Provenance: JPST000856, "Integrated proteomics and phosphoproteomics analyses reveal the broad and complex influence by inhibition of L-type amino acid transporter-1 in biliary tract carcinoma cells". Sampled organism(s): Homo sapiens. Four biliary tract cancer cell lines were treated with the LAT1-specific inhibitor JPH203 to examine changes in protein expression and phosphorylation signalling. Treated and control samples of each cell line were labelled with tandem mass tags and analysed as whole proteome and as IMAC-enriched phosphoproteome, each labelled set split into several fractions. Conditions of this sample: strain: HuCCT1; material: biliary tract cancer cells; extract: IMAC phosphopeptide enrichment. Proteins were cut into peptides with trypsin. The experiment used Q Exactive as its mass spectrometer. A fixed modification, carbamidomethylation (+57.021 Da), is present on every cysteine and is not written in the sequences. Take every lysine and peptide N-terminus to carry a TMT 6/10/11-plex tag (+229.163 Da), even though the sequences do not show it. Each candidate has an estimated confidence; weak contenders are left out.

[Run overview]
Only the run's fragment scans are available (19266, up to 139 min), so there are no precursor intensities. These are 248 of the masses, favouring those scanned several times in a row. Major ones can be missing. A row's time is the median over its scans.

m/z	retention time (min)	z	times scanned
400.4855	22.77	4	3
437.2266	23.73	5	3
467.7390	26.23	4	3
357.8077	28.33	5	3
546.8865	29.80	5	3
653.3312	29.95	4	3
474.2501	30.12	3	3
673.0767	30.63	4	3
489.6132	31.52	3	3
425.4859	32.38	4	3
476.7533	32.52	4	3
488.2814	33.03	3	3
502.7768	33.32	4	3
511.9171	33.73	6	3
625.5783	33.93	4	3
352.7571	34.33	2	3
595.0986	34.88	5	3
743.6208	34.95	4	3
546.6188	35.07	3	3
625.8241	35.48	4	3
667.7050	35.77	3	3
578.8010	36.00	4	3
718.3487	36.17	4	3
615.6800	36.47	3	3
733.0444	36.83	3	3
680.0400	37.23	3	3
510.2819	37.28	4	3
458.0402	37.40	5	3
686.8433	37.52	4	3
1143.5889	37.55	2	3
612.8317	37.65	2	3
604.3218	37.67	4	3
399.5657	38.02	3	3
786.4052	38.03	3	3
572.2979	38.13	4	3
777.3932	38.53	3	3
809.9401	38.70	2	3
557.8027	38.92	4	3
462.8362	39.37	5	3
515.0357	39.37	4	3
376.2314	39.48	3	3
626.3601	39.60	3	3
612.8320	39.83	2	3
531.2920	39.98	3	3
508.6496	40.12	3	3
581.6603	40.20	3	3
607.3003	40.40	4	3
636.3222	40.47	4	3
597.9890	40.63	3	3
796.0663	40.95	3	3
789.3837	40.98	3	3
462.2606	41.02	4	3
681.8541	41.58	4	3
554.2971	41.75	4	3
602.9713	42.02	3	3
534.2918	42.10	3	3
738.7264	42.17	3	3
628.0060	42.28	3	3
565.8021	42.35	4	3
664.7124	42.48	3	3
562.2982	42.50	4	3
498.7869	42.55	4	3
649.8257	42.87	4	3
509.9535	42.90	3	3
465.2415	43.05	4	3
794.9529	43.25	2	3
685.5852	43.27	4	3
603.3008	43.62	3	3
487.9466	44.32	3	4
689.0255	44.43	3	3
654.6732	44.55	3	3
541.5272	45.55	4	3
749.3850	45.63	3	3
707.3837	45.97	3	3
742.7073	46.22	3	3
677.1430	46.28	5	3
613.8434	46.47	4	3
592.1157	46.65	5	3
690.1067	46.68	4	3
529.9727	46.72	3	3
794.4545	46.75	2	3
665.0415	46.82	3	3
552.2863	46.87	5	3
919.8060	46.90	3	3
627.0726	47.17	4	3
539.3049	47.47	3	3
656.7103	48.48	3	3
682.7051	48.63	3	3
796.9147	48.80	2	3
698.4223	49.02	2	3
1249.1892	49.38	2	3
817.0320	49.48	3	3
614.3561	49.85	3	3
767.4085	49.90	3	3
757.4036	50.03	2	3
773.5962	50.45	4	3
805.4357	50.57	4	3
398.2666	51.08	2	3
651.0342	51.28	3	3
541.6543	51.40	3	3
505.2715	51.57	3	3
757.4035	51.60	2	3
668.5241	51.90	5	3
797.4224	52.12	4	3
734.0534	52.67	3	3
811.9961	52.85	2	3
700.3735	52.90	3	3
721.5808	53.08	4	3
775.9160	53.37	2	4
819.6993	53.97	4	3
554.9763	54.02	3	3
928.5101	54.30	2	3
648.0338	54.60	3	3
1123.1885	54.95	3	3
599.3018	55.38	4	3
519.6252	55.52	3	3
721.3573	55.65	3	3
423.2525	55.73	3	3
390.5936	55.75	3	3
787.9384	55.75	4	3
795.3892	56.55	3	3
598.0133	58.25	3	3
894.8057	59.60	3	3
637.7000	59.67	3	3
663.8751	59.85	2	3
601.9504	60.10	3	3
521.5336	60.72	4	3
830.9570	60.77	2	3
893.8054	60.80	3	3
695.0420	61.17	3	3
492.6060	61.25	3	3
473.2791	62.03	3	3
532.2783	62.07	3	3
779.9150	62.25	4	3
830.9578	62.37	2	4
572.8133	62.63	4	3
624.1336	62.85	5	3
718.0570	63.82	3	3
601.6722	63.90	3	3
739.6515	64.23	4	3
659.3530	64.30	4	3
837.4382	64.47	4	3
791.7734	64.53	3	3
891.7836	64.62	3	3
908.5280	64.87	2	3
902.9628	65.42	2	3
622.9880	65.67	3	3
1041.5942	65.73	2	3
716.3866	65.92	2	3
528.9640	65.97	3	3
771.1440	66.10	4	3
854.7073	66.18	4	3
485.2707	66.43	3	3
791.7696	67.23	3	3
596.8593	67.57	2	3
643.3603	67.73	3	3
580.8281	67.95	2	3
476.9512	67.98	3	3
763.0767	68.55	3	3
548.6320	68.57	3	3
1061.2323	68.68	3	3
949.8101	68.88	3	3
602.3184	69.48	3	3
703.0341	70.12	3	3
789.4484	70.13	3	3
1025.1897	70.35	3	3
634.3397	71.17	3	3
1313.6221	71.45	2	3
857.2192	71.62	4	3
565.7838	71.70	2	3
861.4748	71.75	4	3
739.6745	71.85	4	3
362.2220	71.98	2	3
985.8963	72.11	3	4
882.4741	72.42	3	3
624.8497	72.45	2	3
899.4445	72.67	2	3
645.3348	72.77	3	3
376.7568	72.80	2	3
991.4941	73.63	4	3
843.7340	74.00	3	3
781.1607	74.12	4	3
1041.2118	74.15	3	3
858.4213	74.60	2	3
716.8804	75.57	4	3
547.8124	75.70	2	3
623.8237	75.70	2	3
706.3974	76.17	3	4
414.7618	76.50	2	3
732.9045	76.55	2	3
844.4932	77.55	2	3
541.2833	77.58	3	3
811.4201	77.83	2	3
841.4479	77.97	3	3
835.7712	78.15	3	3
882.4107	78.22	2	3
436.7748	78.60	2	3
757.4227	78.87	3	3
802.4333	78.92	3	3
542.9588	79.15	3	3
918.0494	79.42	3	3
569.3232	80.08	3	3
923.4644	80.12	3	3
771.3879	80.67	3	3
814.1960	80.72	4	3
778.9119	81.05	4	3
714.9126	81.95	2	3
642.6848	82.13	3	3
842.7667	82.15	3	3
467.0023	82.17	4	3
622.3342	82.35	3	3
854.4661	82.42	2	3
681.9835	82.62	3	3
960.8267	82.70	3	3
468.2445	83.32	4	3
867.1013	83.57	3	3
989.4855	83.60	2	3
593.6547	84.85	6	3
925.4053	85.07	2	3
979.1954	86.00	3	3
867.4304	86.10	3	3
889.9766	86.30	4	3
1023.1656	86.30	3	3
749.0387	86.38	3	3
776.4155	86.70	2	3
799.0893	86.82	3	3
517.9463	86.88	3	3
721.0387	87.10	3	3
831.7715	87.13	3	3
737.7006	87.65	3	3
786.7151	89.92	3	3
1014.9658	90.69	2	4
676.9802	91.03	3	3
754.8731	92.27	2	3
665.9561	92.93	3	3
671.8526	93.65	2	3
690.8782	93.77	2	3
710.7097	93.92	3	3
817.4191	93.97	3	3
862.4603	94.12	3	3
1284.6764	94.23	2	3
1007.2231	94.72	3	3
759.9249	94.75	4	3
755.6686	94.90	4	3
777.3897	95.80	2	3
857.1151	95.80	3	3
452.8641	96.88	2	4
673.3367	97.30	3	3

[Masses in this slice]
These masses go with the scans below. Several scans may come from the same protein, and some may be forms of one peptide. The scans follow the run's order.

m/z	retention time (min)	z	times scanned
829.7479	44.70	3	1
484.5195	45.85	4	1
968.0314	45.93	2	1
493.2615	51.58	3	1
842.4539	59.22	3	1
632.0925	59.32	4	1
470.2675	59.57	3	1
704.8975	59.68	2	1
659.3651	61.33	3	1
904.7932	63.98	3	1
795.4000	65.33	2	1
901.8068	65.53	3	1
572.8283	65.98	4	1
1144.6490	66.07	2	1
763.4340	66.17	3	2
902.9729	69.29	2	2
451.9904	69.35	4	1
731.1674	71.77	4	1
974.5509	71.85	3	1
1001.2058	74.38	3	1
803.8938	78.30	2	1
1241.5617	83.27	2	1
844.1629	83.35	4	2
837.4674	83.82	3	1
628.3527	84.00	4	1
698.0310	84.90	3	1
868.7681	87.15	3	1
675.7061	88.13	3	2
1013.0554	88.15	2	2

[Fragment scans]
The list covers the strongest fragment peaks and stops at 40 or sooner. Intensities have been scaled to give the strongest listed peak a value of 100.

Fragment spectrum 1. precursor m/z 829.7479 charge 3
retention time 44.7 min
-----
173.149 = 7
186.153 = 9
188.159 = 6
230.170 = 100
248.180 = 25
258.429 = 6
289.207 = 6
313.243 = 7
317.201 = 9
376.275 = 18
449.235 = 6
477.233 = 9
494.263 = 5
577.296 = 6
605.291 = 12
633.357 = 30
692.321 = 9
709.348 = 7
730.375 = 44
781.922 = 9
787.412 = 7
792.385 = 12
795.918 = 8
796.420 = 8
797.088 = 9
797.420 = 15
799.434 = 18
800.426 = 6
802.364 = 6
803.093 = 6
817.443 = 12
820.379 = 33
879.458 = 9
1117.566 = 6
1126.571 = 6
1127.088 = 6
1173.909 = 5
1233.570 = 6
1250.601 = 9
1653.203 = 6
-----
Best match: SCQSQPSQTKPS(+79.97)PCK
Confidence in the match: 95%
Competing matches: none
From: Caspase recruitment domain-containing protein 6 (CARD6, Q9BX69)
Ion assignments:
y1	376.275
y3	633.357
b1	317.201
b2	477.233
b3	605.291
b4	692.321
b5	820.379
b9	1233.570
b10 2+	795.918
y5-H3PO4	799.434
b5-H2O	802.364
a1	289.207
a2	449.235
a3	577.296
a5	792.385
parent-H3PO4 3+	797.088
tag ion	230.170
b10 2+ M+1	796.420
parent-H3PO4 3+ M+1	797.420

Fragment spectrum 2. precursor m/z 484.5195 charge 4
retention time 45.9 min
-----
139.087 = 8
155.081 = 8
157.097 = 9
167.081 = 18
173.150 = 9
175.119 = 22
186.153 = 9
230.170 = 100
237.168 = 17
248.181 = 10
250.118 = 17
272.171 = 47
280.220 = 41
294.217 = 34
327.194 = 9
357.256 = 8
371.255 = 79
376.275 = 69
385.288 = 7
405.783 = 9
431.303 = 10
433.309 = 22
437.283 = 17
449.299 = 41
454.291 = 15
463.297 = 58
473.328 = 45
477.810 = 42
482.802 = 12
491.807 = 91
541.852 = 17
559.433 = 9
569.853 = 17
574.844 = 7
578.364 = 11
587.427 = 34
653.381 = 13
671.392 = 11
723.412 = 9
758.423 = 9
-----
Best match: KPGPSGPSES(+79.97)PK
Confidence in the match: 70%
Competing matches: KPGPSGPS(+79.97)ESPK [20%]; KPGPS(+79.97)GPSESPK [10%]
The site of the modification is ambiguous.
From: Chromosome alignment-maintaining phosphoprotein 1 (CHAMP1, Q96JM3)
Ion assignments for the first candidate:
y1	376.275
y2	473.328
y2 2+	237.168
b1	587.427
b1 2+	294.217
b3 2+	371.255
b5 2+	463.297
b6 2+	491.807
y4-H3PO4	671.392
y5-H3PO4	758.423
b5-H2O 2+	454.291
b6-H2O 2+	482.802
b8-H2O 2+	574.844
a1	559.433
int PG	155.081
tag ion	230.170

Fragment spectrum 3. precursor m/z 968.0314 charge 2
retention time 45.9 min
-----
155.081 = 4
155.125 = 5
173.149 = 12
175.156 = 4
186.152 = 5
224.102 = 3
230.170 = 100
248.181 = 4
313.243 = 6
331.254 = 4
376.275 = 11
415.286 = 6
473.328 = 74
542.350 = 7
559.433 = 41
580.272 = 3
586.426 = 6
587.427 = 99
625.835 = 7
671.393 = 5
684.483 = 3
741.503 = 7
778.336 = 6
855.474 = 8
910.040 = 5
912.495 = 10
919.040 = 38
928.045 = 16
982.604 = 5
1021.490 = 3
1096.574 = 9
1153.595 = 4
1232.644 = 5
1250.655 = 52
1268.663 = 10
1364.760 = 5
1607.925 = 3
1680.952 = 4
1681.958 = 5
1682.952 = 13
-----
Best match: KPGPSGPSES(+79.97)PK
Confidence in the match: 95%
Competing matches: none
From: Chromosome alignment-maintaining phosphoprotein 1 (CHAMP1, Q96JM3)
Ion assignments:
y1	376.275
y2	473.328
b1	587.427
b2	684.483
b3	741.503
b6	982.604
y3-H3PO4	542.350
y4-H3PO4	671.393
y6-H3PO4	855.474
y7-H3PO4	912.495
y9-H3PO4	1096.574
y10-H3PO4	1153.595
y11-H3PO4	1250.655
y11-H3PO4 2+	625.835
b10-H3PO4	1364.760
a1	559.433
parent-H3PO4 2+	919.040
int PG	155.081
tag ion	230.170

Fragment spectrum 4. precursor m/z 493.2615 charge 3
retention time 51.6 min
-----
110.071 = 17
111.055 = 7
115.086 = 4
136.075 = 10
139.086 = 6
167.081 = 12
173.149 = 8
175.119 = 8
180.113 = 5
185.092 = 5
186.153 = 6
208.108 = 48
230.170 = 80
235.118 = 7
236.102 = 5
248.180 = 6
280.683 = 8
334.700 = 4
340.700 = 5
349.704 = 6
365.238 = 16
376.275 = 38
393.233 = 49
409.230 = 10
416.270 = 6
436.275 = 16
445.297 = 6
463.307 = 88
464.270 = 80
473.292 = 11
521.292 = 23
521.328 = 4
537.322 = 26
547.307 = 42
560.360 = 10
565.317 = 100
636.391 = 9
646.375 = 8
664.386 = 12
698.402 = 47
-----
Best match: YATVSS(+79.97)PSK
Confidence in the match: 80%
Competing matches: YATVS(+79.97)SPSK [20%]
The site of the modification is ambiguous.
From: OTU domain-containing protein 4 (OTUD4, Q01804)
Ion assignments for the first candidate:
y1	376.275
y2	463.307
y3	560.360
y3 2+	280.683
b1	393.233
b2	464.270
b3	565.317
b4	664.386
y2-H2O	445.297
b3-H2O	547.307
b4-H2O	646.375
a1	365.238
a2	436.275
a3	537.322
a4	636.391
int PS-H2O	167.081
int PS	185.092
imm(Y)	136.075
tag ion	230.170

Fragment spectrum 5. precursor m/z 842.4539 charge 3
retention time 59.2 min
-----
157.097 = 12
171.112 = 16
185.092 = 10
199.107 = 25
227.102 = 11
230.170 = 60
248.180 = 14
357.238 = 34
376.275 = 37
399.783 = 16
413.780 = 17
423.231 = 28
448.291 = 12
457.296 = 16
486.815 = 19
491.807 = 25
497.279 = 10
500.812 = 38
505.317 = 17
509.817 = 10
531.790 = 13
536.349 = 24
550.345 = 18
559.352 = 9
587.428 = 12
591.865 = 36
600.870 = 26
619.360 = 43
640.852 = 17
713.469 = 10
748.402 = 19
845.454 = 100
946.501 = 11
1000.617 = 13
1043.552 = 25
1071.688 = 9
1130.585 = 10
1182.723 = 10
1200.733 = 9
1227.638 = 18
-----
Best match: KGS(+79.97)LSSVTPSPTPENEK
Confidence in the match: 98%
Competing matches: none
From: Amyloid beta precursor protein binding family B member 2 (APBB2, Q92870)
Ion assignments:
y1	376.275
y2	505.317
y3	619.360
y4	748.402
y5	845.454
y5 2+	423.231
y6	946.501
y7	1043.552
y8	1130.585
y9	1227.638
b1	587.428
b3-H3PO4	713.469
b3-H3PO4 2+	357.238
b4-H3PO4 2+	413.780
b5-H3PO4 2+	457.296
b5-H2O 2+	497.279
b6-H3PO4	1000.617
b6-H3PO4 2+	500.812
b7-H3PO4 2+	550.345
b8-H3PO4	1200.733
b8-H3PO4 2+	600.870
b8-H2O 2+	640.852
int PS-CO	157.097
int TP-CO	171.112
int PS	185.092
int TP	199.107
int PE	227.102
tag ion	230.170

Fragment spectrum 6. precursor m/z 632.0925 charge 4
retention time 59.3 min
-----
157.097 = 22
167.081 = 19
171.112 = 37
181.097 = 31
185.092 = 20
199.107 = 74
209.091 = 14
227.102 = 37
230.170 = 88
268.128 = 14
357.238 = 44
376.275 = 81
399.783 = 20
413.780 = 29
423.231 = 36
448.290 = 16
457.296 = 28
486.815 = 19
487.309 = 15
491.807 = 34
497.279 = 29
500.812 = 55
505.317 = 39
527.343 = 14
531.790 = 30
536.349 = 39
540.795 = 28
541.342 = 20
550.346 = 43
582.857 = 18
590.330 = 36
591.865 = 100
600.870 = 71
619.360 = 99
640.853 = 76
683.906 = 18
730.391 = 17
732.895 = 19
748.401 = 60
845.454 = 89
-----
Same neutral mass as scan 5, in a different charge state and at about the same time. Shared peaks include scan 5's y1, y2, y3, y4, y5 and y5 2+.
Best match: KGS(+79.97)LSSVTPSPTPENEK
Confidence in the match: 98%
Competing matches: none
From: Amyloid beta precursor protein binding family B member 2 (APBB2, Q92870)
Ion assignments:
y1	376.275
y2	505.317
y3	619.360
y4	748.401
y5	845.454
y5 2+	423.231
y2-H2O	487.309
y4-H2O	730.391
b3-H3PO4 2+	357.238
b4-H3PO4 2+	413.780
b5-H3PO4 2+	457.296
b5-H2O 2+	497.279
b6-H3PO4 2+	500.812
b6-H2O 2+	540.795
b7-H3PO4 2+	550.346
b7-H2O 2+	590.330
b8-H3PO4 2+	600.870
b8-H2O 2+	640.853
b10-H2O 2+	732.895
int PS-CO	157.097
int PS-H2O	167.081
int TP-CO	171.112
int TP-H2O	181.097
int PS	185.092
int TP	199.107
int PE-H2O	209.091
int PE	227.102
tag ion	230.170

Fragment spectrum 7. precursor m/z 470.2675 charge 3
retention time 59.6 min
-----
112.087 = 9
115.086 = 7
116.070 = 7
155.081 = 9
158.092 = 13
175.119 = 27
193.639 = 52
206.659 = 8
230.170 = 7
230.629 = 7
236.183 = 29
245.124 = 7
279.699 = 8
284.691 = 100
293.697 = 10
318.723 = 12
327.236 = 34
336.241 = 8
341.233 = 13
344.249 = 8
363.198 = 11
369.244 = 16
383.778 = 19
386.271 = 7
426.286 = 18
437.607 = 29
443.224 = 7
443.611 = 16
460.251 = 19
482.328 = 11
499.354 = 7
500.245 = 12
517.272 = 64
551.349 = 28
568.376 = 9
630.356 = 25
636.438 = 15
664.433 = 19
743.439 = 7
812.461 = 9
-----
Best match: RLS(+79.97)IIGPTSR
Confidence in the match: 99%
Competing matches: none
From: Mitogen-activated protein kinase kinase kinase 2 (MAP3K2, Q9Y2U5)
Ion assignments:
y1	175.119
y3	363.198
y4	460.251
y4 2+	230.629
y5	517.272
y6	630.356
y7	743.439
b1	386.271
b1 2+	193.639
b2	499.354
y1-NH3	158.092
y2-NH3	245.124
y4-NH3	443.224
y5-NH3	500.245
y8-H3PO4	812.461
b2-NH3	482.328
b3-H3PO4	568.376
b3-H3PO4 2+	284.691
b4-H3PO4 2+	341.233
b6-H3PO4 2+	426.286
parent-H3PO4 3+	437.607
int GP	155.081
imm(R-NH3)	112.087
tag ion	230.170

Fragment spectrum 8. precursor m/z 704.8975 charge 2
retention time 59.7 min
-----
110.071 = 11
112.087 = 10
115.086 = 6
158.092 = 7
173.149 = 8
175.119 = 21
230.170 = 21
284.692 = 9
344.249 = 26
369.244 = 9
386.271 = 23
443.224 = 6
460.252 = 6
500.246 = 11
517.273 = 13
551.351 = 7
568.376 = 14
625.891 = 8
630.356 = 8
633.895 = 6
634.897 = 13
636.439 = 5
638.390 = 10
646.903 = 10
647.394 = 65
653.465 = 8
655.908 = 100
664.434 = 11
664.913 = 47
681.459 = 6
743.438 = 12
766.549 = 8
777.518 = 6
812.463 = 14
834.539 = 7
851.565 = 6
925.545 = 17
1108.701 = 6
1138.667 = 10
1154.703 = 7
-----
Same neutral mass as scan 7, at another charge and at about the same time. The peaks in common include that scan's b1, y1, y4, y5, y6 and y7.
Best match: RLS(+79.97)IIGPTSR
Confidence in the match: 99%
Competing matches: none
From: Mitogen-activated protein kinase kinase kinase 2 (MAP3K2, Q9Y2U5)
Ion assignments:
y1	175.119
y4	460.252
y5	517.273
y6	630.356
y7	743.438
b1	386.271
y1-NH3	158.092
y4-NH3	443.224
y5-NH3	500.246
y8-H3PO4	812.463
y9-H3PO4	925.545
b3-H3PO4	568.376
b4-H3PO4	681.459
b6-H3PO4	851.565
parent-H3PO4 2+	655.908
imm(R-NH3)	112.087
tag ion	230.170

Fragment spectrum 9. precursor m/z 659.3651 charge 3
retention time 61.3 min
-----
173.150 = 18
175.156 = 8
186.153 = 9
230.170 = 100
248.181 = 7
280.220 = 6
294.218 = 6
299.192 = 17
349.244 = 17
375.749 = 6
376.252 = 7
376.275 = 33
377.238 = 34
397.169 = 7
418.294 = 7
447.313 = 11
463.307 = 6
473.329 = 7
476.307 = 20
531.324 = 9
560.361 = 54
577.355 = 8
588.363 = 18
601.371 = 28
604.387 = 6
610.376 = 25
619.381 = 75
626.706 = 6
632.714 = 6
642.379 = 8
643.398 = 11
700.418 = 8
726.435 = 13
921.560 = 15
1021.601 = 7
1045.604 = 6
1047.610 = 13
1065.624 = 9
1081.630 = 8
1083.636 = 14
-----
Best match: KYIES(+79.97)PDVEK with an M+1 precursor
Confidence in the match: 60%
Competing matches: IDGQFRVSSFYAK [15%]; another sequence or form [25%]
More than one peptide fits the precursor and some of the fragments.
From: Transcription initiation factor TFIID subunit 7 (TAF7, Q15545), if the peptide is right
Ion assignments for the first candidate:
y1	376.275
y3	604.387
b1 2+	294.218
b2 2+	375.749
b5-H3PO4 2+	531.324
tag ion	230.170
b2 2+ M+1	376.252

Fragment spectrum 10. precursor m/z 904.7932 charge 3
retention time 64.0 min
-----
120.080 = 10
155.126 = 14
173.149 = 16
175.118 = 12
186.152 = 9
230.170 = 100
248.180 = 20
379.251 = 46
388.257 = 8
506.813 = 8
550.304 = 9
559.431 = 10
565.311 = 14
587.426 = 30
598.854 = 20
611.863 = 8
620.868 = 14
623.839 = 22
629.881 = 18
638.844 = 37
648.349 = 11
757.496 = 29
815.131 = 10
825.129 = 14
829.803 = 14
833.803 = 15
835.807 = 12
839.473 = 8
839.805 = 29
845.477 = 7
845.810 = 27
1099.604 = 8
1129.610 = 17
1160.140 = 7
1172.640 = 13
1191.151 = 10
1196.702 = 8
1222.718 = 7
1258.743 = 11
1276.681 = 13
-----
Best match: KTS(+79.97)PASLDFPES(+79.97)QKSSR
Confidence in the match: 30%
Competing matches: KTS(+79.97)PASLDFPESQKSS(+79.97)R [30%]; KTS(+79.97)PASLDFPESQKS(+79.97)SR [20%]; another sequence or form [20%]
The site of the modification is ambiguous.
From: Chromosome alignment-maintaining phosphoprotein 1 (CHAMP1, Q96JM3), if the peptide is right
Ion assignments for the first candidate:
y1	175.118
b1	587.426
y8-H3PO4	1129.610
y8-H3PO4 2+	565.311
y9-H3PO4	1276.681
y9-H3PO4 2+	638.844
b3-H3PO4	757.496
b3-H3PO4 2+	379.251
b6-H3PO4 2+	506.813
b8-H3PO4 2+	620.868
a1	559.431
imm(F)	120.080
tag ion	230.170

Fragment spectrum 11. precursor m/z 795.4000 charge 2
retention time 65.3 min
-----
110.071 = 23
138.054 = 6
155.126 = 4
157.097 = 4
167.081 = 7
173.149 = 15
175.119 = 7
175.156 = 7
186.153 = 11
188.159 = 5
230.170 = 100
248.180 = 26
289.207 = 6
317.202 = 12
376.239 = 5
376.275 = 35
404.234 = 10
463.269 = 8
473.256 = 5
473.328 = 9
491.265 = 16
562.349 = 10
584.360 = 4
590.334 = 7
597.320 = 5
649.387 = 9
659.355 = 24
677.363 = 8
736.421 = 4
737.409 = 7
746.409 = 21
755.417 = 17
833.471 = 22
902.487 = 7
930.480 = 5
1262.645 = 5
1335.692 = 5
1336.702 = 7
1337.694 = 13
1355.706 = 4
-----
Best match: SSSVS(+79.97)PSSWK
Confidence in the match: 99%
Competing matches: none
From: Chromosome alignment-maintaining phosphoprotein 1 (CHAMP1, Q96JM3)
Ion assignments:
y1	376.275
y2	562.349
y3	649.387
y4	736.421
y5	833.471
b1	317.202
b2	404.234
b3	491.265
b4	590.334
y6-H3PO4	902.487
b3-H2O	473.256
b5-H3PO4	659.355
b8-H3PO4	930.480
a1	289.207
a2	376.239
a3	463.269
parent-H3PO4 2+	746.409
tag ion	230.170

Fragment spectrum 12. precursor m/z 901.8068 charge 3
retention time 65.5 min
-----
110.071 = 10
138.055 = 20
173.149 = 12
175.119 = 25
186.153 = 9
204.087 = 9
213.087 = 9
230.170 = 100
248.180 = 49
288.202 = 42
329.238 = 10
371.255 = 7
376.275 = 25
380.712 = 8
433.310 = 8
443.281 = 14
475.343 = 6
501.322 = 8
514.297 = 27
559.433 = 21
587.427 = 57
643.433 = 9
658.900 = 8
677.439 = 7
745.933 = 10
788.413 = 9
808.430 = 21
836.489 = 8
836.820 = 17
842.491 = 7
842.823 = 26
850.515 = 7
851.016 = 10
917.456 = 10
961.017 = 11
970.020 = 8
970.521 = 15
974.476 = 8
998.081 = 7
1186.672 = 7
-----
Best match: KPGPPLSPEIRS(+79.97)PAGS(+79.97)PELR
Confidence in the match: 70%
Competing matches: KPGPPLS(+79.97)PEIRSPAGS(+79.97)PELR [20%]
The site of the modification is ambiguous.
From: Chromosome alignment-maintaining phosphoprotein 1 (CHAMP1, Q96JM3)
Ion assignments for the first candidate:
y1	175.119
y2	288.202
y4	514.297
b1	587.427
b3 2+	371.255
y8-H3PO4	808.430
b12-H3PO4 2+	850.515
a1	559.433
tag ion	230.170
b12-H3PO4 2+ M+1	851.016

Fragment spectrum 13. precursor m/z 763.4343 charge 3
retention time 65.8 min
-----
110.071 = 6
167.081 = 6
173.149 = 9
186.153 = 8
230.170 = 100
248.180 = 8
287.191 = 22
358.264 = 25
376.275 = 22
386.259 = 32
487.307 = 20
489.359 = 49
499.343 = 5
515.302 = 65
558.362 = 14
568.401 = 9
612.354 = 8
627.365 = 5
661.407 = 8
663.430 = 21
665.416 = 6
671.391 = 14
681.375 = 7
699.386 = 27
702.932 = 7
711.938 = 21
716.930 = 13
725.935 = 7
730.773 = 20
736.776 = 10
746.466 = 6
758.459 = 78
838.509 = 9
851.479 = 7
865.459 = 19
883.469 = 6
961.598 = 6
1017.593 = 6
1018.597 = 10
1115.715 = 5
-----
Best match: GVEPSPS(+79.97)PIKPGDIK
Confidence in the match: 99%
Competing matches: none
From: Ubiquitin recognition factor in ER-associated degradation protein 1 (UFD1, Q92890)
Ion assignments:
y1	376.275
y2	489.359
y4	661.407
y5	758.459
y6	1115.715
y6 2+	558.362
y8 2+	663.430
b1	287.191
b2	386.259
b3	515.302
b4	612.354
b5	699.386
y10-H3PO4 2+	746.466
y12-H3PO4 2+	838.509
b5-H2O	681.375
b7-H3PO4	865.459
b10-H3PO4 2+	716.930
b13-H3PO4 2+	851.479
a2	358.264
a3	487.307
a5	671.391
parent-H3PO4 3+	730.773
int PIK	568.401
int KPGD	627.365
tag ion	230.170

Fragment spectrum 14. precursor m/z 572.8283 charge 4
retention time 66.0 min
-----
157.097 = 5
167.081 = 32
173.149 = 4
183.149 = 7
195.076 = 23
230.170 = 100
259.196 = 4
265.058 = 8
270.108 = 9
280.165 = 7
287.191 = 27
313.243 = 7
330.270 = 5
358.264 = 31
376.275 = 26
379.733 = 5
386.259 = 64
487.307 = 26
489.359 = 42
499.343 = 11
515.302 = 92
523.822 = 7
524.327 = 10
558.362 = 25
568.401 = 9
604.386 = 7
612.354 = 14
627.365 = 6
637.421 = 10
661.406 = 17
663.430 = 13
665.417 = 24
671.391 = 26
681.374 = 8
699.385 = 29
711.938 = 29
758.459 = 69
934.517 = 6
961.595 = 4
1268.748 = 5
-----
Same neutral mass as scan 13, in a different charge state and at about the same time. Recurring here: that scan's b4, b5, y1, y2, y4, y5, y6 2+ and y8 2+.
Best match: GVEPSPS(+79.97)PIKPGDIK
Confidence in the match: 95%
Competing matches: none
From: Ubiquitin recognition factor in ER-associated degradation protein 1 (UFD1, Q92890)
Ion assignments:
y1	376.275
y2	489.359
y3	604.386
y4	661.406
y5	758.459
y5 2+	379.733
y6 2+	558.362
y8 2+	663.430
b1	287.191
b2	386.259
b3	515.302
b4	612.354
b5	699.385
b5-H2O	681.374
a1	259.196
a2	358.264
a3	487.307
a5	671.391
int PS(+79.97)	265.058
int PGD	270.108
int PIK	568.401
int KPGD	627.365
tag ion	230.170

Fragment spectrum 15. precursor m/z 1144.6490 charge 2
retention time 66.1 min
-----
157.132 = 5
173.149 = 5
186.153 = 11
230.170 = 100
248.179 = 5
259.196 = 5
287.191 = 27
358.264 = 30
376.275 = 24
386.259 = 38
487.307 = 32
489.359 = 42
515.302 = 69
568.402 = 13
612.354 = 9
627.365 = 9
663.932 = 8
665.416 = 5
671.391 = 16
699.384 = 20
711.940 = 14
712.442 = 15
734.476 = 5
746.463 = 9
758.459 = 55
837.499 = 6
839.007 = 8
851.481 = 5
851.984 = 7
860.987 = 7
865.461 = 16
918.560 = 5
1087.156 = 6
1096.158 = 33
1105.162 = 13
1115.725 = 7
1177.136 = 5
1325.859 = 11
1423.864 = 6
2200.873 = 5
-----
Same neutral mass as scan 14, in a different charge state and at about the same time. Shared peaks include scan 14's b1, b2, b3, b4, b5, y1, y2 and y5.
Best match: GVEPSPS(+79.97)PIKPGDIK
Confidence in the match: 99%
Competing matches: none
From: Ubiquitin recognition factor in ER-associated degradation protein 1 (UFD1, Q92890)
Ion assignments:
y1	376.275
y2	489.359
y5	758.459
y6	1115.725
y8	1325.859
b1	287.191
b2	386.259
b3	515.302
b4	612.354
b5	699.384
y10-H3PO4 2+	746.463
b7-H3PO4	865.461
b13-H3PO4 2+	851.481
a1	259.196
a2	358.264
a3	487.307
a5	671.391
int PIK	568.402
int KPGD	627.365
int PIKPGD	837.499
tag ion	230.170
b13-H3PO4 2+ M+1	851.984

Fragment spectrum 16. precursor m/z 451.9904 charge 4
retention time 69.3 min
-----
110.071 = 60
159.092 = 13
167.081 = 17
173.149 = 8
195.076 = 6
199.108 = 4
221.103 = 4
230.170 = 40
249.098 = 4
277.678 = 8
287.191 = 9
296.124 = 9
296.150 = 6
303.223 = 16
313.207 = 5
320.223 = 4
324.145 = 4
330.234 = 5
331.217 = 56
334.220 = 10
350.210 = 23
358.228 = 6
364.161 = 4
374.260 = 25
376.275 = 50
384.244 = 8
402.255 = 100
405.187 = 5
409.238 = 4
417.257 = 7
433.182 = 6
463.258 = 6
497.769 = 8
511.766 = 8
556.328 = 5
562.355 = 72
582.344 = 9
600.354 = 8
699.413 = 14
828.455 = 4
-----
Best match: TAPTLS(+79.97)PEHWK
Confidence in the match: 99%
Competing matches: none
From: Chromosome alignment-maintaining phosphoprotein 1 (CHAMP1, Q96JM3)
Ion assignments:
y1	376.275
y2	562.355
y3	699.413
y3 2+	350.210
y4	828.455
y5 2+	463.258
b1	331.217
b2	402.255
b4	600.354
y6-H3PO4 2+	497.769
b2-H2O	384.244
b4-H2O	582.344
a1	303.223
a2	374.260
int PT	199.108
int HW-CO	296.150
int HW	324.145
int PEH	364.161
imm(H)	110.071
imm(W)	159.092
tag ion	230.170

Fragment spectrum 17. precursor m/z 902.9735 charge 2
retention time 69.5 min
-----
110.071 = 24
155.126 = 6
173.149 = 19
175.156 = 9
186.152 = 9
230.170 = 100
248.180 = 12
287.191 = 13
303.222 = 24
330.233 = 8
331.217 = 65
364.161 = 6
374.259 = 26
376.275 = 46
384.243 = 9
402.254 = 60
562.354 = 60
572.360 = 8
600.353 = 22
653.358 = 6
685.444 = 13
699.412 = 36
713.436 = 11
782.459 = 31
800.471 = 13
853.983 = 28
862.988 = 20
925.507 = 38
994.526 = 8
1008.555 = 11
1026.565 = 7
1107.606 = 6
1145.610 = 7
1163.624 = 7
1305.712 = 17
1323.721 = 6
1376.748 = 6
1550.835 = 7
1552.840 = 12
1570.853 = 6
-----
Same neutral mass as scan 16, at another charge and at about the same time. Recurring here: scan 16's b1, b2, b4, y1, y2 and y3.
Best match: TAPTLS(+79.97)PEHWK
Confidence in the match: 99%
Competing matches: none
From: Chromosome alignment-maintaining phosphoprotein 1 (CHAMP1, Q96JM3)
Ion assignments:
y1	376.275
y2	562.354
y3	699.412
y5	925.507
b1	331.217
b2	402.254
b4	600.353
b5	713.436
y6-H3PO4	994.526
y7-H3PO4	1107.606
y9-H3PO4	1305.712
y9-H3PO4 2+	653.358
y10-H3PO4	1376.748
b2-H2O	384.243
b6-H3PO4	782.459
b8-H3PO4	1008.555
b9-H3PO4	1145.610
a1	303.222
a2	374.259
a4	572.360
a5	685.444
parent-H3PO4 2+	853.983
int PEH	364.161
imm(H)	110.071
tag ion	230.170

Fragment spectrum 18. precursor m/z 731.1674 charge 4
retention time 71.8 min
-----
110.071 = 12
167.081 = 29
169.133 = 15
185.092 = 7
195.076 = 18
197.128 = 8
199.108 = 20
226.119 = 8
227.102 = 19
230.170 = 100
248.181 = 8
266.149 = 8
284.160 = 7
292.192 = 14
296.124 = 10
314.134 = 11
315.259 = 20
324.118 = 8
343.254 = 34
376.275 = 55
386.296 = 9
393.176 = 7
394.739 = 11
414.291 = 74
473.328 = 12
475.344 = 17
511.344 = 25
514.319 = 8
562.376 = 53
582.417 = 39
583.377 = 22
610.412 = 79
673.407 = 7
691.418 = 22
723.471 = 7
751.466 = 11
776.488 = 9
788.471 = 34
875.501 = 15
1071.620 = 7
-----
Best match: LAPVPS(+79.97)PEPQKPAPVSPESVK
Confidence in the match: 99%
Competing matches: none
From: Chromosome alignment-maintaining phosphoprotein 1 (CHAMP1, Q96JM3)
Ion assignments:
y1	376.275
y2	475.344
y3	562.376
y4	691.418
y5	788.471
y5 2+	394.739
y6	875.501
y8	1071.620
b1	343.254
b2	414.291
b3	511.344
b4	610.412
y4-H2O	673.407
b6-H3PO4	776.488
a1	315.259
a2	386.296
a4	582.417
int SP-H2O	167.081
int PV-CO	169.133
int SP	185.092
int PV	197.128
int PE-CO	199.108
int PQ	226.119
int PE	227.102
int PAP	266.149
int PVS	284.160
int SPE-H2O	296.124
int SPE	314.134
int PQK	583.377
int PQKPA	751.466
tag ion	230.170

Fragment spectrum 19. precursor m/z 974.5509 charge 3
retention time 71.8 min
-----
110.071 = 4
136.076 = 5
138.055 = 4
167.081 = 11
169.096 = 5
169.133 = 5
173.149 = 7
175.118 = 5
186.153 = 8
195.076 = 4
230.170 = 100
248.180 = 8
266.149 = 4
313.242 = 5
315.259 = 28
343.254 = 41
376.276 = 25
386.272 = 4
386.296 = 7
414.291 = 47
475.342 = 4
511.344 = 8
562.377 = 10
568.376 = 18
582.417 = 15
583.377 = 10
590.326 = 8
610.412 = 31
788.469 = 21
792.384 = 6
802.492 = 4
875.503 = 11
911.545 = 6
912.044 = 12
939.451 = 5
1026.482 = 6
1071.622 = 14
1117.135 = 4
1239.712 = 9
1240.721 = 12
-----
The same neutral mass as scan 18, in a different charge state and at about the same time. The peaks in common include scan 18's b3, b4, y1, y2, y3, y5, y6 and y8.
Best match: LAPVPS(+79.97)PEPQKPAPVSPESVK
Confidence in the match: 99%
Competing matches: none
From: Chromosome alignment-maintaining phosphoprotein 1 (CHAMP1, Q96JM3)
Ion assignments:
y1	376.276
y2	475.342
y3	562.377
y5	788.469
y6	875.503
y8	1071.622
y10	1239.712
y13 2+	911.545
b1	343.254
b2	414.291
b3	511.344
b4	610.412
a1	315.259
a2	386.296
a4	582.417
int AP	169.096
int PAP	266.149
int PQK	583.377
tag ion	230.170
y13 2+ M+1	912.044
y10 M+1	1240.721

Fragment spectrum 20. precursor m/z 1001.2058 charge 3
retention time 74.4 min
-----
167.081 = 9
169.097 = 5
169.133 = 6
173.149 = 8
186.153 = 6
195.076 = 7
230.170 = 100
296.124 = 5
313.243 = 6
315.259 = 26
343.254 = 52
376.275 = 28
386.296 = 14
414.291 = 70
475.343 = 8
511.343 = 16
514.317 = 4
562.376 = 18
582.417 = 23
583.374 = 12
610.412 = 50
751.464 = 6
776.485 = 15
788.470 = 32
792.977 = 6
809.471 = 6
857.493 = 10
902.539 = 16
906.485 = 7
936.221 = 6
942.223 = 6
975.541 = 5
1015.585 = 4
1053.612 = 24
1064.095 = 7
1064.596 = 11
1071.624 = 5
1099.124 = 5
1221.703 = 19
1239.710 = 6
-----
Compared with scan 18, the neutral mass is about 79.96 Da heavier. Recurring here: scan 18's b1, b2, b3, b4, y1, y2, y3 and y5.
Best match: LAPVPS(+79.97)PEPQKPAPVS(+79.97)PESVK
Confidence in the match: 99%
Competing matches: none
From: Chromosome alignment-maintaining phosphoprotein 1 (CHAMP1, Q96JM3)
Ion assignments:
y1	376.275
y2	475.343
y3	562.376
y5	788.470
b1	343.254
b2	414.291
b3	511.343
b4	610.412
y6-H3PO4	857.493
y8-H3PO4	1053.612
y10-H3PO4	1221.703
y13-H3PO4 2+	902.539
y15-H3PO4 2+	1015.585
b6-H3PO4	776.485
b11-H3PO4 2+	792.977
a1	315.259
a2	386.296
a4	582.417
int AP	169.097
int PQK	583.374
int PQKPA	751.464
int PEPQK	809.471
tag ion	230.170

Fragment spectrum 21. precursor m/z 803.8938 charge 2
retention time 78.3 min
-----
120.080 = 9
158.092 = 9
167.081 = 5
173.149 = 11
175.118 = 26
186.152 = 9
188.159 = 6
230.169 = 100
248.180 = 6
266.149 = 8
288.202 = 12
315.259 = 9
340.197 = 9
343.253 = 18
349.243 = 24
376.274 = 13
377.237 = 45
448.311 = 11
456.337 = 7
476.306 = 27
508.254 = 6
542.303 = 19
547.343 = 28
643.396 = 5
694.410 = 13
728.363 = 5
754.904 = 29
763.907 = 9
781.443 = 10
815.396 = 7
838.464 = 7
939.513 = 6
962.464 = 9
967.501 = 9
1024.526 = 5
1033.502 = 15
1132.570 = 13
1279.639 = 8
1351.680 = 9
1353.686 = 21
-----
Best match: FVAFSGEGQS(+79.97)LR
Confidence in the match: 99%
Competing matches: none
From: Ubiquitin recognition factor in ER-associated degradation protein 1 (UFD1, Q92890)
Ion assignments:
y1	175.118
y2	288.202
b1	377.237
b2	476.306
b3	547.343
b4	694.410
b5	781.443
b6	838.464
b7	967.501
b8	1024.526
y1-NH3	158.092
y5-H3PO4	542.303
y7-H3PO4	728.363
y8-H3PO4	815.396
y9-H3PO4	962.464
y10-H3PO4	1033.502
y11-H3PO4	1132.570
a1	349.243
a2	448.311
a7	939.513
parent-H3PO4 2+	754.904
imm(F)	120.080
tag ion	230.169

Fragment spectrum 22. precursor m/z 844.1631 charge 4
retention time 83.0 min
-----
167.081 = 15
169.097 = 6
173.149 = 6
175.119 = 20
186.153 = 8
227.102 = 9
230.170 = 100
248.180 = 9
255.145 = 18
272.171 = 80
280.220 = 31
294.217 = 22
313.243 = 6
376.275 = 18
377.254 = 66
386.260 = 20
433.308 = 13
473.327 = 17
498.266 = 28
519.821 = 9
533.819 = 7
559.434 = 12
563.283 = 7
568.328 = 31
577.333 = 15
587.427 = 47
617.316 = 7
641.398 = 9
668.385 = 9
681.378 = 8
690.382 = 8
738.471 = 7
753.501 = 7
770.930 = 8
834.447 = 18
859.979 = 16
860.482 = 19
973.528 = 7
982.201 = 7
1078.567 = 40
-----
Best match: KPS(+79.97)PSES(+79.97)PEPWKPFPAVS(+79.97)PEPR
Confidence in the match: 75%
Competing matches: KPSPS(+79.97)ES(+79.97)PEPWKPFPAVS(+79.97)PEPR [5%]; another sequence or form [20%]
The site of the modification is ambiguous.
From: Chromosome alignment-maintaining phosphoprotein 1 (CHAMP1, Q96JM3), if the peptide is right
Ion assignments for the first candidate:
y1	175.119
y2	272.171
y4	498.266
b1	587.427
b1 2+	294.217
y2-NH3	255.145
y10-H3PO4	1078.567
y13-H3PO4 2+	859.979
b3-H3PO4	753.501
b3-NH3	834.447
b3-H3PO4 2+	377.254
b6-H3PO4 2+	533.819
b7-H3PO4 2+	617.316
a1	559.434
int PA	169.097
int PE	227.102
int PWK	641.398
tag ion	230.170
y13-H3PO4 2+ M+1	860.482

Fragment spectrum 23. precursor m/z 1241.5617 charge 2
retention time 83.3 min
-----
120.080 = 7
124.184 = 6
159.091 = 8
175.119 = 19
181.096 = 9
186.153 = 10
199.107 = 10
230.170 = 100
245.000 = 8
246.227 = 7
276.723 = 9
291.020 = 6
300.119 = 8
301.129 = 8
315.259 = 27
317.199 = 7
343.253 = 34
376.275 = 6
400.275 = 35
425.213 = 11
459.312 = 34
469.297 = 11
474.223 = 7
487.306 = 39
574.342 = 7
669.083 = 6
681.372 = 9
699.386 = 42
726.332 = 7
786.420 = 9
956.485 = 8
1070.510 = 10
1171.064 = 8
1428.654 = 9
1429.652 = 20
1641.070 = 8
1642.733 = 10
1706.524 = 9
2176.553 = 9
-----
Best match: LGSPDSTS(+79.97)PSSSPTFWNYSR
Confidence in the match: 65%
Competing matches: LGSPDST(+79.97)SPSSSPTFWNYSR [20%]; another sequence or form [15%]
The site of the modification is ambiguous.
From: Transmembrane protein 209 (TMEM209, Q96SK2)
Ion assignments for the first candidate:
y1	175.119
y3	425.213
y8	1070.510
y12	1428.654
b1	343.253
b2	400.275
b3	487.306
b5	699.386
b6	786.420
b3-H2O	469.297
b5-H2O	681.372
b8-H3PO4	956.485
a1	315.259
a3	459.312
int PT-H2O	181.096
int PT	199.107
int SPD	300.119
int WN	301.129
imm(F)	120.080
imm(W)	159.091
tag ion	230.170

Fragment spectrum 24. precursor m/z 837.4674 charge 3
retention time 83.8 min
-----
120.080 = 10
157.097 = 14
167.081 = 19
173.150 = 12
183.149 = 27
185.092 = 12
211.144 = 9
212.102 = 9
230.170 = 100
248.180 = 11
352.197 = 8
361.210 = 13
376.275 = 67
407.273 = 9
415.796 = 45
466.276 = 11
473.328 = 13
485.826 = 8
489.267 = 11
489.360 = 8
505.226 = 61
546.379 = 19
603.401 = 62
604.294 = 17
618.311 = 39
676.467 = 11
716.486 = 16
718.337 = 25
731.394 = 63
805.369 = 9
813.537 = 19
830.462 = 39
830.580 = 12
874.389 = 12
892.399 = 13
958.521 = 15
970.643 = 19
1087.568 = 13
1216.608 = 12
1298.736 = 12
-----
Best match: CDILVQEELLAS(+79.97)PKK
Confidence in the match: 99%
Competing matches: none
From: Chromosome alignment-maintaining phosphoprotein 1 (CHAMP1, Q96JM3)
Ion assignments:
y1	376.275
y3	830.580
y3 2+	415.796
b2	505.226
b3	618.311
b4	731.394
b5	830.462
b6	958.521
b7	1087.568
b8	1216.608
y5-H3PO4	970.643
y5-H3PO4 2+	485.826
tag ion	230.170

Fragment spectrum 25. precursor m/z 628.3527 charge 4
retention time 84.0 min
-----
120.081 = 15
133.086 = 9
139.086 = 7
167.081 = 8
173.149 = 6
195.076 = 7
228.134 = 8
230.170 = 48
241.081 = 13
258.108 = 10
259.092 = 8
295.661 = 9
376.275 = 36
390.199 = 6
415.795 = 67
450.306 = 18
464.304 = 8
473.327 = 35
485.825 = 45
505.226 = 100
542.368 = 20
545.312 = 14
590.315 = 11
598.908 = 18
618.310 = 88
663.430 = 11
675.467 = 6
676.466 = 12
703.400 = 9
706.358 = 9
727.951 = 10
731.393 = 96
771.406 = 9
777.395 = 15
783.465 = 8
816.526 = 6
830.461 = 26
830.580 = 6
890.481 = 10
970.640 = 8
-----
Same neutral mass as scan 24, in a different charge state and at about the same time. The peaks in common include scan 24's b2, b3, b4, b5, y1, y3 and y3 2+.
Best match: CDILVQEELLAS(+79.97)PKK
Confidence in the match: 99%
Competing matches: none
From: Chromosome alignment-maintaining phosphoprotein 1 (CHAMP1, Q96JM3)
Ion assignments:
y1	376.275
y3	830.580
y3 2+	415.795
b1	390.199
b2	505.226
b3	618.310
b4	731.393
b5	830.461
y4-H3PO4 2+	450.306
y5-H3PO4	970.640
y5-H3PO4 2+	485.825
y6-H3PO4 2+	542.368
y7-H3PO4 2+	598.908
y8-H3PO4 2+	663.430
y9-H3PO4 2+	727.951
a3	590.315
a4	703.400
int VQ	228.134
int EE-H2O	241.081
int QE	258.108
int EE	259.092
tag ion	230.170

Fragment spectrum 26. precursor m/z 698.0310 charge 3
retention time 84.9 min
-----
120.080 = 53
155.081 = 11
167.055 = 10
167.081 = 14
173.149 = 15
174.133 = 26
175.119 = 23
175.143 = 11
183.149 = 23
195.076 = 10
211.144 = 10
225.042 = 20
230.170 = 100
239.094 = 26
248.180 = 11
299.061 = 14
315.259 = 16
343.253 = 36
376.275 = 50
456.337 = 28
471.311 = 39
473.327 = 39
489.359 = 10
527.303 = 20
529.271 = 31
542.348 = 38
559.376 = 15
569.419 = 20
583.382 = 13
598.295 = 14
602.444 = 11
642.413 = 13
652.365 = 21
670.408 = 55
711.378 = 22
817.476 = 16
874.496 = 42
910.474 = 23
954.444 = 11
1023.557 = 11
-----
Best match: IQAQFGPLAQLS(+79.97)PQER
Confidence in the match: 99%
Competing matches: none
From: Signal transducer and activator of transcription 5B (STAT5B, P51692)
Ion assignments:
y1	175.119
y4	529.271
b1	343.253
b2	471.311
b3	542.348
b4	670.408
b5	817.476
b6	874.496
y5-H3PO4	598.295
y6-H3PO4	711.378
y8-H3PO4	910.474
y9-H3PO4	1023.557
a1	315.259
a4	642.413
int GP	155.081
int PL-CO	183.149
int PL	211.144
imm(F)	120.080
tag ion	230.170

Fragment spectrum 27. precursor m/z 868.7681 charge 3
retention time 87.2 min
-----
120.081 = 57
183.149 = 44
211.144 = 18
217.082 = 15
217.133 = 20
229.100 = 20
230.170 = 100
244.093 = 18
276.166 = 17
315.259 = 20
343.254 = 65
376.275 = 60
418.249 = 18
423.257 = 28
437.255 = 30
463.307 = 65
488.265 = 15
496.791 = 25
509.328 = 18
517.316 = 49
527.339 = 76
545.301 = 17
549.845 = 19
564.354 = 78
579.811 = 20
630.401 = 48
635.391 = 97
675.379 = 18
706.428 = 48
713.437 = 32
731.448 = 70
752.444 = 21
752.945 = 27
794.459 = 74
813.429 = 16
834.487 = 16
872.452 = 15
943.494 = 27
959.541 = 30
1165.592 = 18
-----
Best match: STVLTPMFVETQAS(+79.97)QGTLQTR
Confidence in the match: 50%
Competing matches: STVLTPMFVETQASQGTLQT(+79.97)R [35%]; another sequence or form [15%]
The site of the modification is ambiguous.
From: DNA-dependent protein kinase catalytic subunit (PRKDC, P78527)
Ion assignments for the first candidate:
y2	276.166
y6	675.379
b2	418.249
b3	517.316
b4	630.401
b5	731.448
b7	959.541
y8-H3PO4	872.452
y9-H3PO4	943.494
b5-H2O	713.437
imm(F)	120.081
tag ion	230.170

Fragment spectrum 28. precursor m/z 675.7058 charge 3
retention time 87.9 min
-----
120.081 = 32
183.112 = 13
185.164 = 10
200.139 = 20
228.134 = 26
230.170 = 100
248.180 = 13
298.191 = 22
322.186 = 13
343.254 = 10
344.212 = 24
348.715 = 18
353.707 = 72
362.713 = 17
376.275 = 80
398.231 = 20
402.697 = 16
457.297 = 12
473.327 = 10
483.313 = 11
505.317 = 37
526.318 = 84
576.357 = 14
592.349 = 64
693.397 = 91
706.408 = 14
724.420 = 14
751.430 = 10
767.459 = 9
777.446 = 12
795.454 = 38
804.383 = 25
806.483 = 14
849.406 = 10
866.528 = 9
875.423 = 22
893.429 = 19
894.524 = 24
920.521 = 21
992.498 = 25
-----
Best match: NLS(+79.97)PTAVINITSEK
Confidence in the match: 99%
Competing matches: none
From: Amyloid beta precursor protein binding family B member 2 (APBB2, Q92870)
Ion assignments:
y1	376.275
y2	505.317
y3	592.349
y4	693.397
y5	806.483
y6	920.521
b1	344.212
b2	457.297
b6	893.429
b7	992.498
b3-H3PO4	526.318
b5-H3PO4	724.420
b5-H2O	804.383
b6-H3PO4	795.454
b6-H2O	875.423
b7-H3PO4	894.524
int IN-CO	200.139
int IN	228.134
tag ion	230.170

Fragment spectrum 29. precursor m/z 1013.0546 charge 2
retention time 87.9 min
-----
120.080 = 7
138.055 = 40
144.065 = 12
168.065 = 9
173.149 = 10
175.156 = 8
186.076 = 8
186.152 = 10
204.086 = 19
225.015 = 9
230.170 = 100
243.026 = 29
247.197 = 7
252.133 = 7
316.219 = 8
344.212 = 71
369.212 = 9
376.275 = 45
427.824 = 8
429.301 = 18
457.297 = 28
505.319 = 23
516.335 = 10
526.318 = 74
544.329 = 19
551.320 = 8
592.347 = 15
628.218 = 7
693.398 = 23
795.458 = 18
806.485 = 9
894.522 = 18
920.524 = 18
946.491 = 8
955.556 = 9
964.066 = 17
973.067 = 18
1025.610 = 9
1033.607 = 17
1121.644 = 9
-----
Same neutral mass as scan 28, in a different charge state and at about the same time. A modification may sit on another residue here, which would move the fragments between the two sites. Shared peaks include scan 28's b1, b2, y1, y2, y3, y4, y5 and y6.
Best match: NLSPT(+79.97)AVINITSEK
Confidence in the match: 60%
Competing matches: NLS(+79.97)PTAVINITSEK [35%]
The site of the modification is ambiguous.
From: Amyloid beta precursor protein binding family B member 2 (APBB2, Q92870)
Ion assignments for the first candidate:
y1	376.275
y2	505.319
y3	592.347
y4	693.398
y5	806.485
y6	920.524
y7	1033.607
b1	344.212
b2	457.297
b3	544.329
b3-H2O	526.318
b6-H3PO4	795.458
b7-H3PO4	894.522
b9-H3PO4	1121.644
a1	316.219
a2	429.301
a3	516.335
parent-H3PO4 2+	964.066
tag ion	230.170

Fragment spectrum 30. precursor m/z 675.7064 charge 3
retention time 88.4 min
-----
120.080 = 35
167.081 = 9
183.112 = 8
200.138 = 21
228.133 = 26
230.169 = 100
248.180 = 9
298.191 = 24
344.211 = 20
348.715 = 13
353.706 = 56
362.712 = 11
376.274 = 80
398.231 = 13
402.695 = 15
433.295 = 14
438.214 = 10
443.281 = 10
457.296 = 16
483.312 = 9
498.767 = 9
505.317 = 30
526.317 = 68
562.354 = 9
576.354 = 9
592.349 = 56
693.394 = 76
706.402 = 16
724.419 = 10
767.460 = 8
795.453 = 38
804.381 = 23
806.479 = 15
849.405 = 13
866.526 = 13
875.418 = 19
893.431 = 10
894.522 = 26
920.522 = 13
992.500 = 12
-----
The same precursor as scan 28. Recurring here: scan 28's b6, b7, y1, y2, y3, y4, y5 and y6.
Best match: NLS(+79.97)PTAVINITSEK
Confidence in the match: 99%
Competing matches: none
From: Amyloid beta precursor protein binding family B member 2 (APBB2, Q92870)
Ion assignments:
y1	376.274
y2	505.317
y3	592.349
y4	693.394
y5	806.479
y6	920.522
b1	344.211
b2	457.296
b6	893.431
b7	992.500
b3-H3PO4	526.317
b5-H3PO4	724.419
b5-H2O	804.381
b6-H3PO4	795.453
b6-H2O	875.418
b7-H3PO4	894.522
int IN-CO	200.138
int IN	228.133
tag ion	230.169

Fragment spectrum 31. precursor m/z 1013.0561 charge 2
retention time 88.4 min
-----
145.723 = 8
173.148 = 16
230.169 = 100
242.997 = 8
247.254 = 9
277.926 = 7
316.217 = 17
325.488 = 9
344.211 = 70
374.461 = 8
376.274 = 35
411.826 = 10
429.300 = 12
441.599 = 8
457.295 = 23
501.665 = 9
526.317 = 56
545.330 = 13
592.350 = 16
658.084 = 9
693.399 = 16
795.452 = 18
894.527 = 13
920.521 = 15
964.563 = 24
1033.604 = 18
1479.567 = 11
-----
The same neutral mass as scan 30, at another charge and at about the same time. The peaks in common include that scan's b1, b2, y1, y3, y4 and y6.
Best match: NLS(+79.97)PTAVINITSEK
Confidence in the match: 98%
Competing matches: none
From: Amyloid beta precursor protein binding family B member 2 (APBB2, Q92870)
Ion assignments:
y1	376.274
y3	592.350
y4	693.399
y6	920.521
y7	1033.604
b1	344.211
b2	457.295
b3-H3PO4	526.317
b6-H3PO4	795.452
b7-H3PO4	894.527
a1	316.217
a2	429.300
tag ion	230.169

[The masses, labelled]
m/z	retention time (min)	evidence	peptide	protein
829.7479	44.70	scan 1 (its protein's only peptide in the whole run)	SCQSQPSQTKPS(+79.97)PCK	CARD6 (rests on one peptide)
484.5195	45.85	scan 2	KPGPSGPSES(+79.97)PK (site uncertain)	CHAMP1
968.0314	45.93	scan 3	KPGPSGPSES(+79.97)PK	CHAMP1
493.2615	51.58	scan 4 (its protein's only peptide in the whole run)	YATVSS(+79.97)PSK (site uncertain)	OTUD4 (rests on one peptide)
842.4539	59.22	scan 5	KGS(+79.97)LSSVTPSPTPENEK	APBB2
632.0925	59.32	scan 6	KGS(+79.97)LSSVTPSPTPENEK	APBB2
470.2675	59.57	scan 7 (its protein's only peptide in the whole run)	RLS(+79.97)IIGPTSR	MAP3K2 (rests on one peptide)
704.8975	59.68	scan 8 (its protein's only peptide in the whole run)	RLS(+79.97)IIGPTSR	MAP3K2 (rests on one peptide)
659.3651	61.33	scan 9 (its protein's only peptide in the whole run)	KYIES(+79.97)PDVEK with an M+1 precursor (uncertain)	TAF7, if the peptide is right (rests on one peptide)
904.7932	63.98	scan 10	KTS(+79.97)PASLDFPES(+79.97)QKSSR (only a guess)	CHAMP1, if the peptide is right
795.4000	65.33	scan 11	SSSVS(+79.97)PSSWK	CHAMP1
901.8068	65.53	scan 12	KPGPPLSPEIRS(+79.97)PAGS(+79.97)PELR (site uncertain)	CHAMP1
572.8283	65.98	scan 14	GVEPSPS(+79.97)PIKPGDIK	UFD1
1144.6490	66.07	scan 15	GVEPSPS(+79.97)PIKPGDIK	UFD1
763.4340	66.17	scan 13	GVEPSPS(+79.97)PIKPGDIK	UFD1
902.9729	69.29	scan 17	TAPTLS(+79.97)PEHWK	CHAMP1
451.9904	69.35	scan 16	TAPTLS(+79.97)PEHWK	CHAMP1
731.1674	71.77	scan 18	LAPVPS(+79.97)PEPQKPAPVSPESVK	CHAMP1
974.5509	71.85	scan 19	LAPVPS(+79.97)PEPQKPAPVSPESVK	CHAMP1
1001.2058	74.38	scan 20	LAPVPS(+79.97)PEPQKPAPVS(+79.97)PESVK	CHAMP1
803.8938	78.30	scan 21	FVAFSGEGQS(+79.97)LR	UFD1
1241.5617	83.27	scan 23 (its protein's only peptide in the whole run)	LGSPDSTS(+79.97)PSSSPTFWNYSR (site uncertain)	TMEM209 (rests on one peptide)
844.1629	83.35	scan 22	KPS(+79.97)PSES(+79.97)PEPWKPFPAVS(+79.97)PEPR (uncertain)	CHAMP1, if the peptide is right
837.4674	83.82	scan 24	CDILVQEELLAS(+79.97)PKK	CHAMP1
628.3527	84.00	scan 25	CDILVQEELLAS(+79.97)PKK	CHAMP1
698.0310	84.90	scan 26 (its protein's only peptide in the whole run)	IQAQFGPLAQLS(+79.97)PQER	STAT5B (rests on one peptide)
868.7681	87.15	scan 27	STVLTPMFVETQAS(+79.97)QGTLQTR (site uncertain)	PRKDC
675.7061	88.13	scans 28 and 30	NLS(+79.97)PTAVINITSEK	APBB2
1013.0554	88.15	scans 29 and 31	NLS(+79.97)PTAVINITSEK	APBB2

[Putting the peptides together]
- Scans 2, 3, 11, 12, 16, 17, 18, 19, 20, 24 and 25: 6 peptides of Chromosome alignment-maintaining phosphoprotein 1 (CHAMP1, Q96JM3). These scans cover residues 199-219, 372-381, 400-410, 421-440, 498-509 and 592-606 of its 812 residues. Scans 10 and 22 may belong here too.
- Scans 5, 6, 28, 29, 30 and 31: 2 peptides of Amyloid beta precursor protein binding family B member 2 (APBB2, Q92870). These scans cover residues 121-134 and 332-348 of its 758 residues.
- Scans 13, 14, 15 and 21: 2 peptides of Ubiquitin recognition factor in ER-associated degradation protein 1 (UFD1, Q92890). These scans cover residues 241-255 and 290-301 of its 307 residues.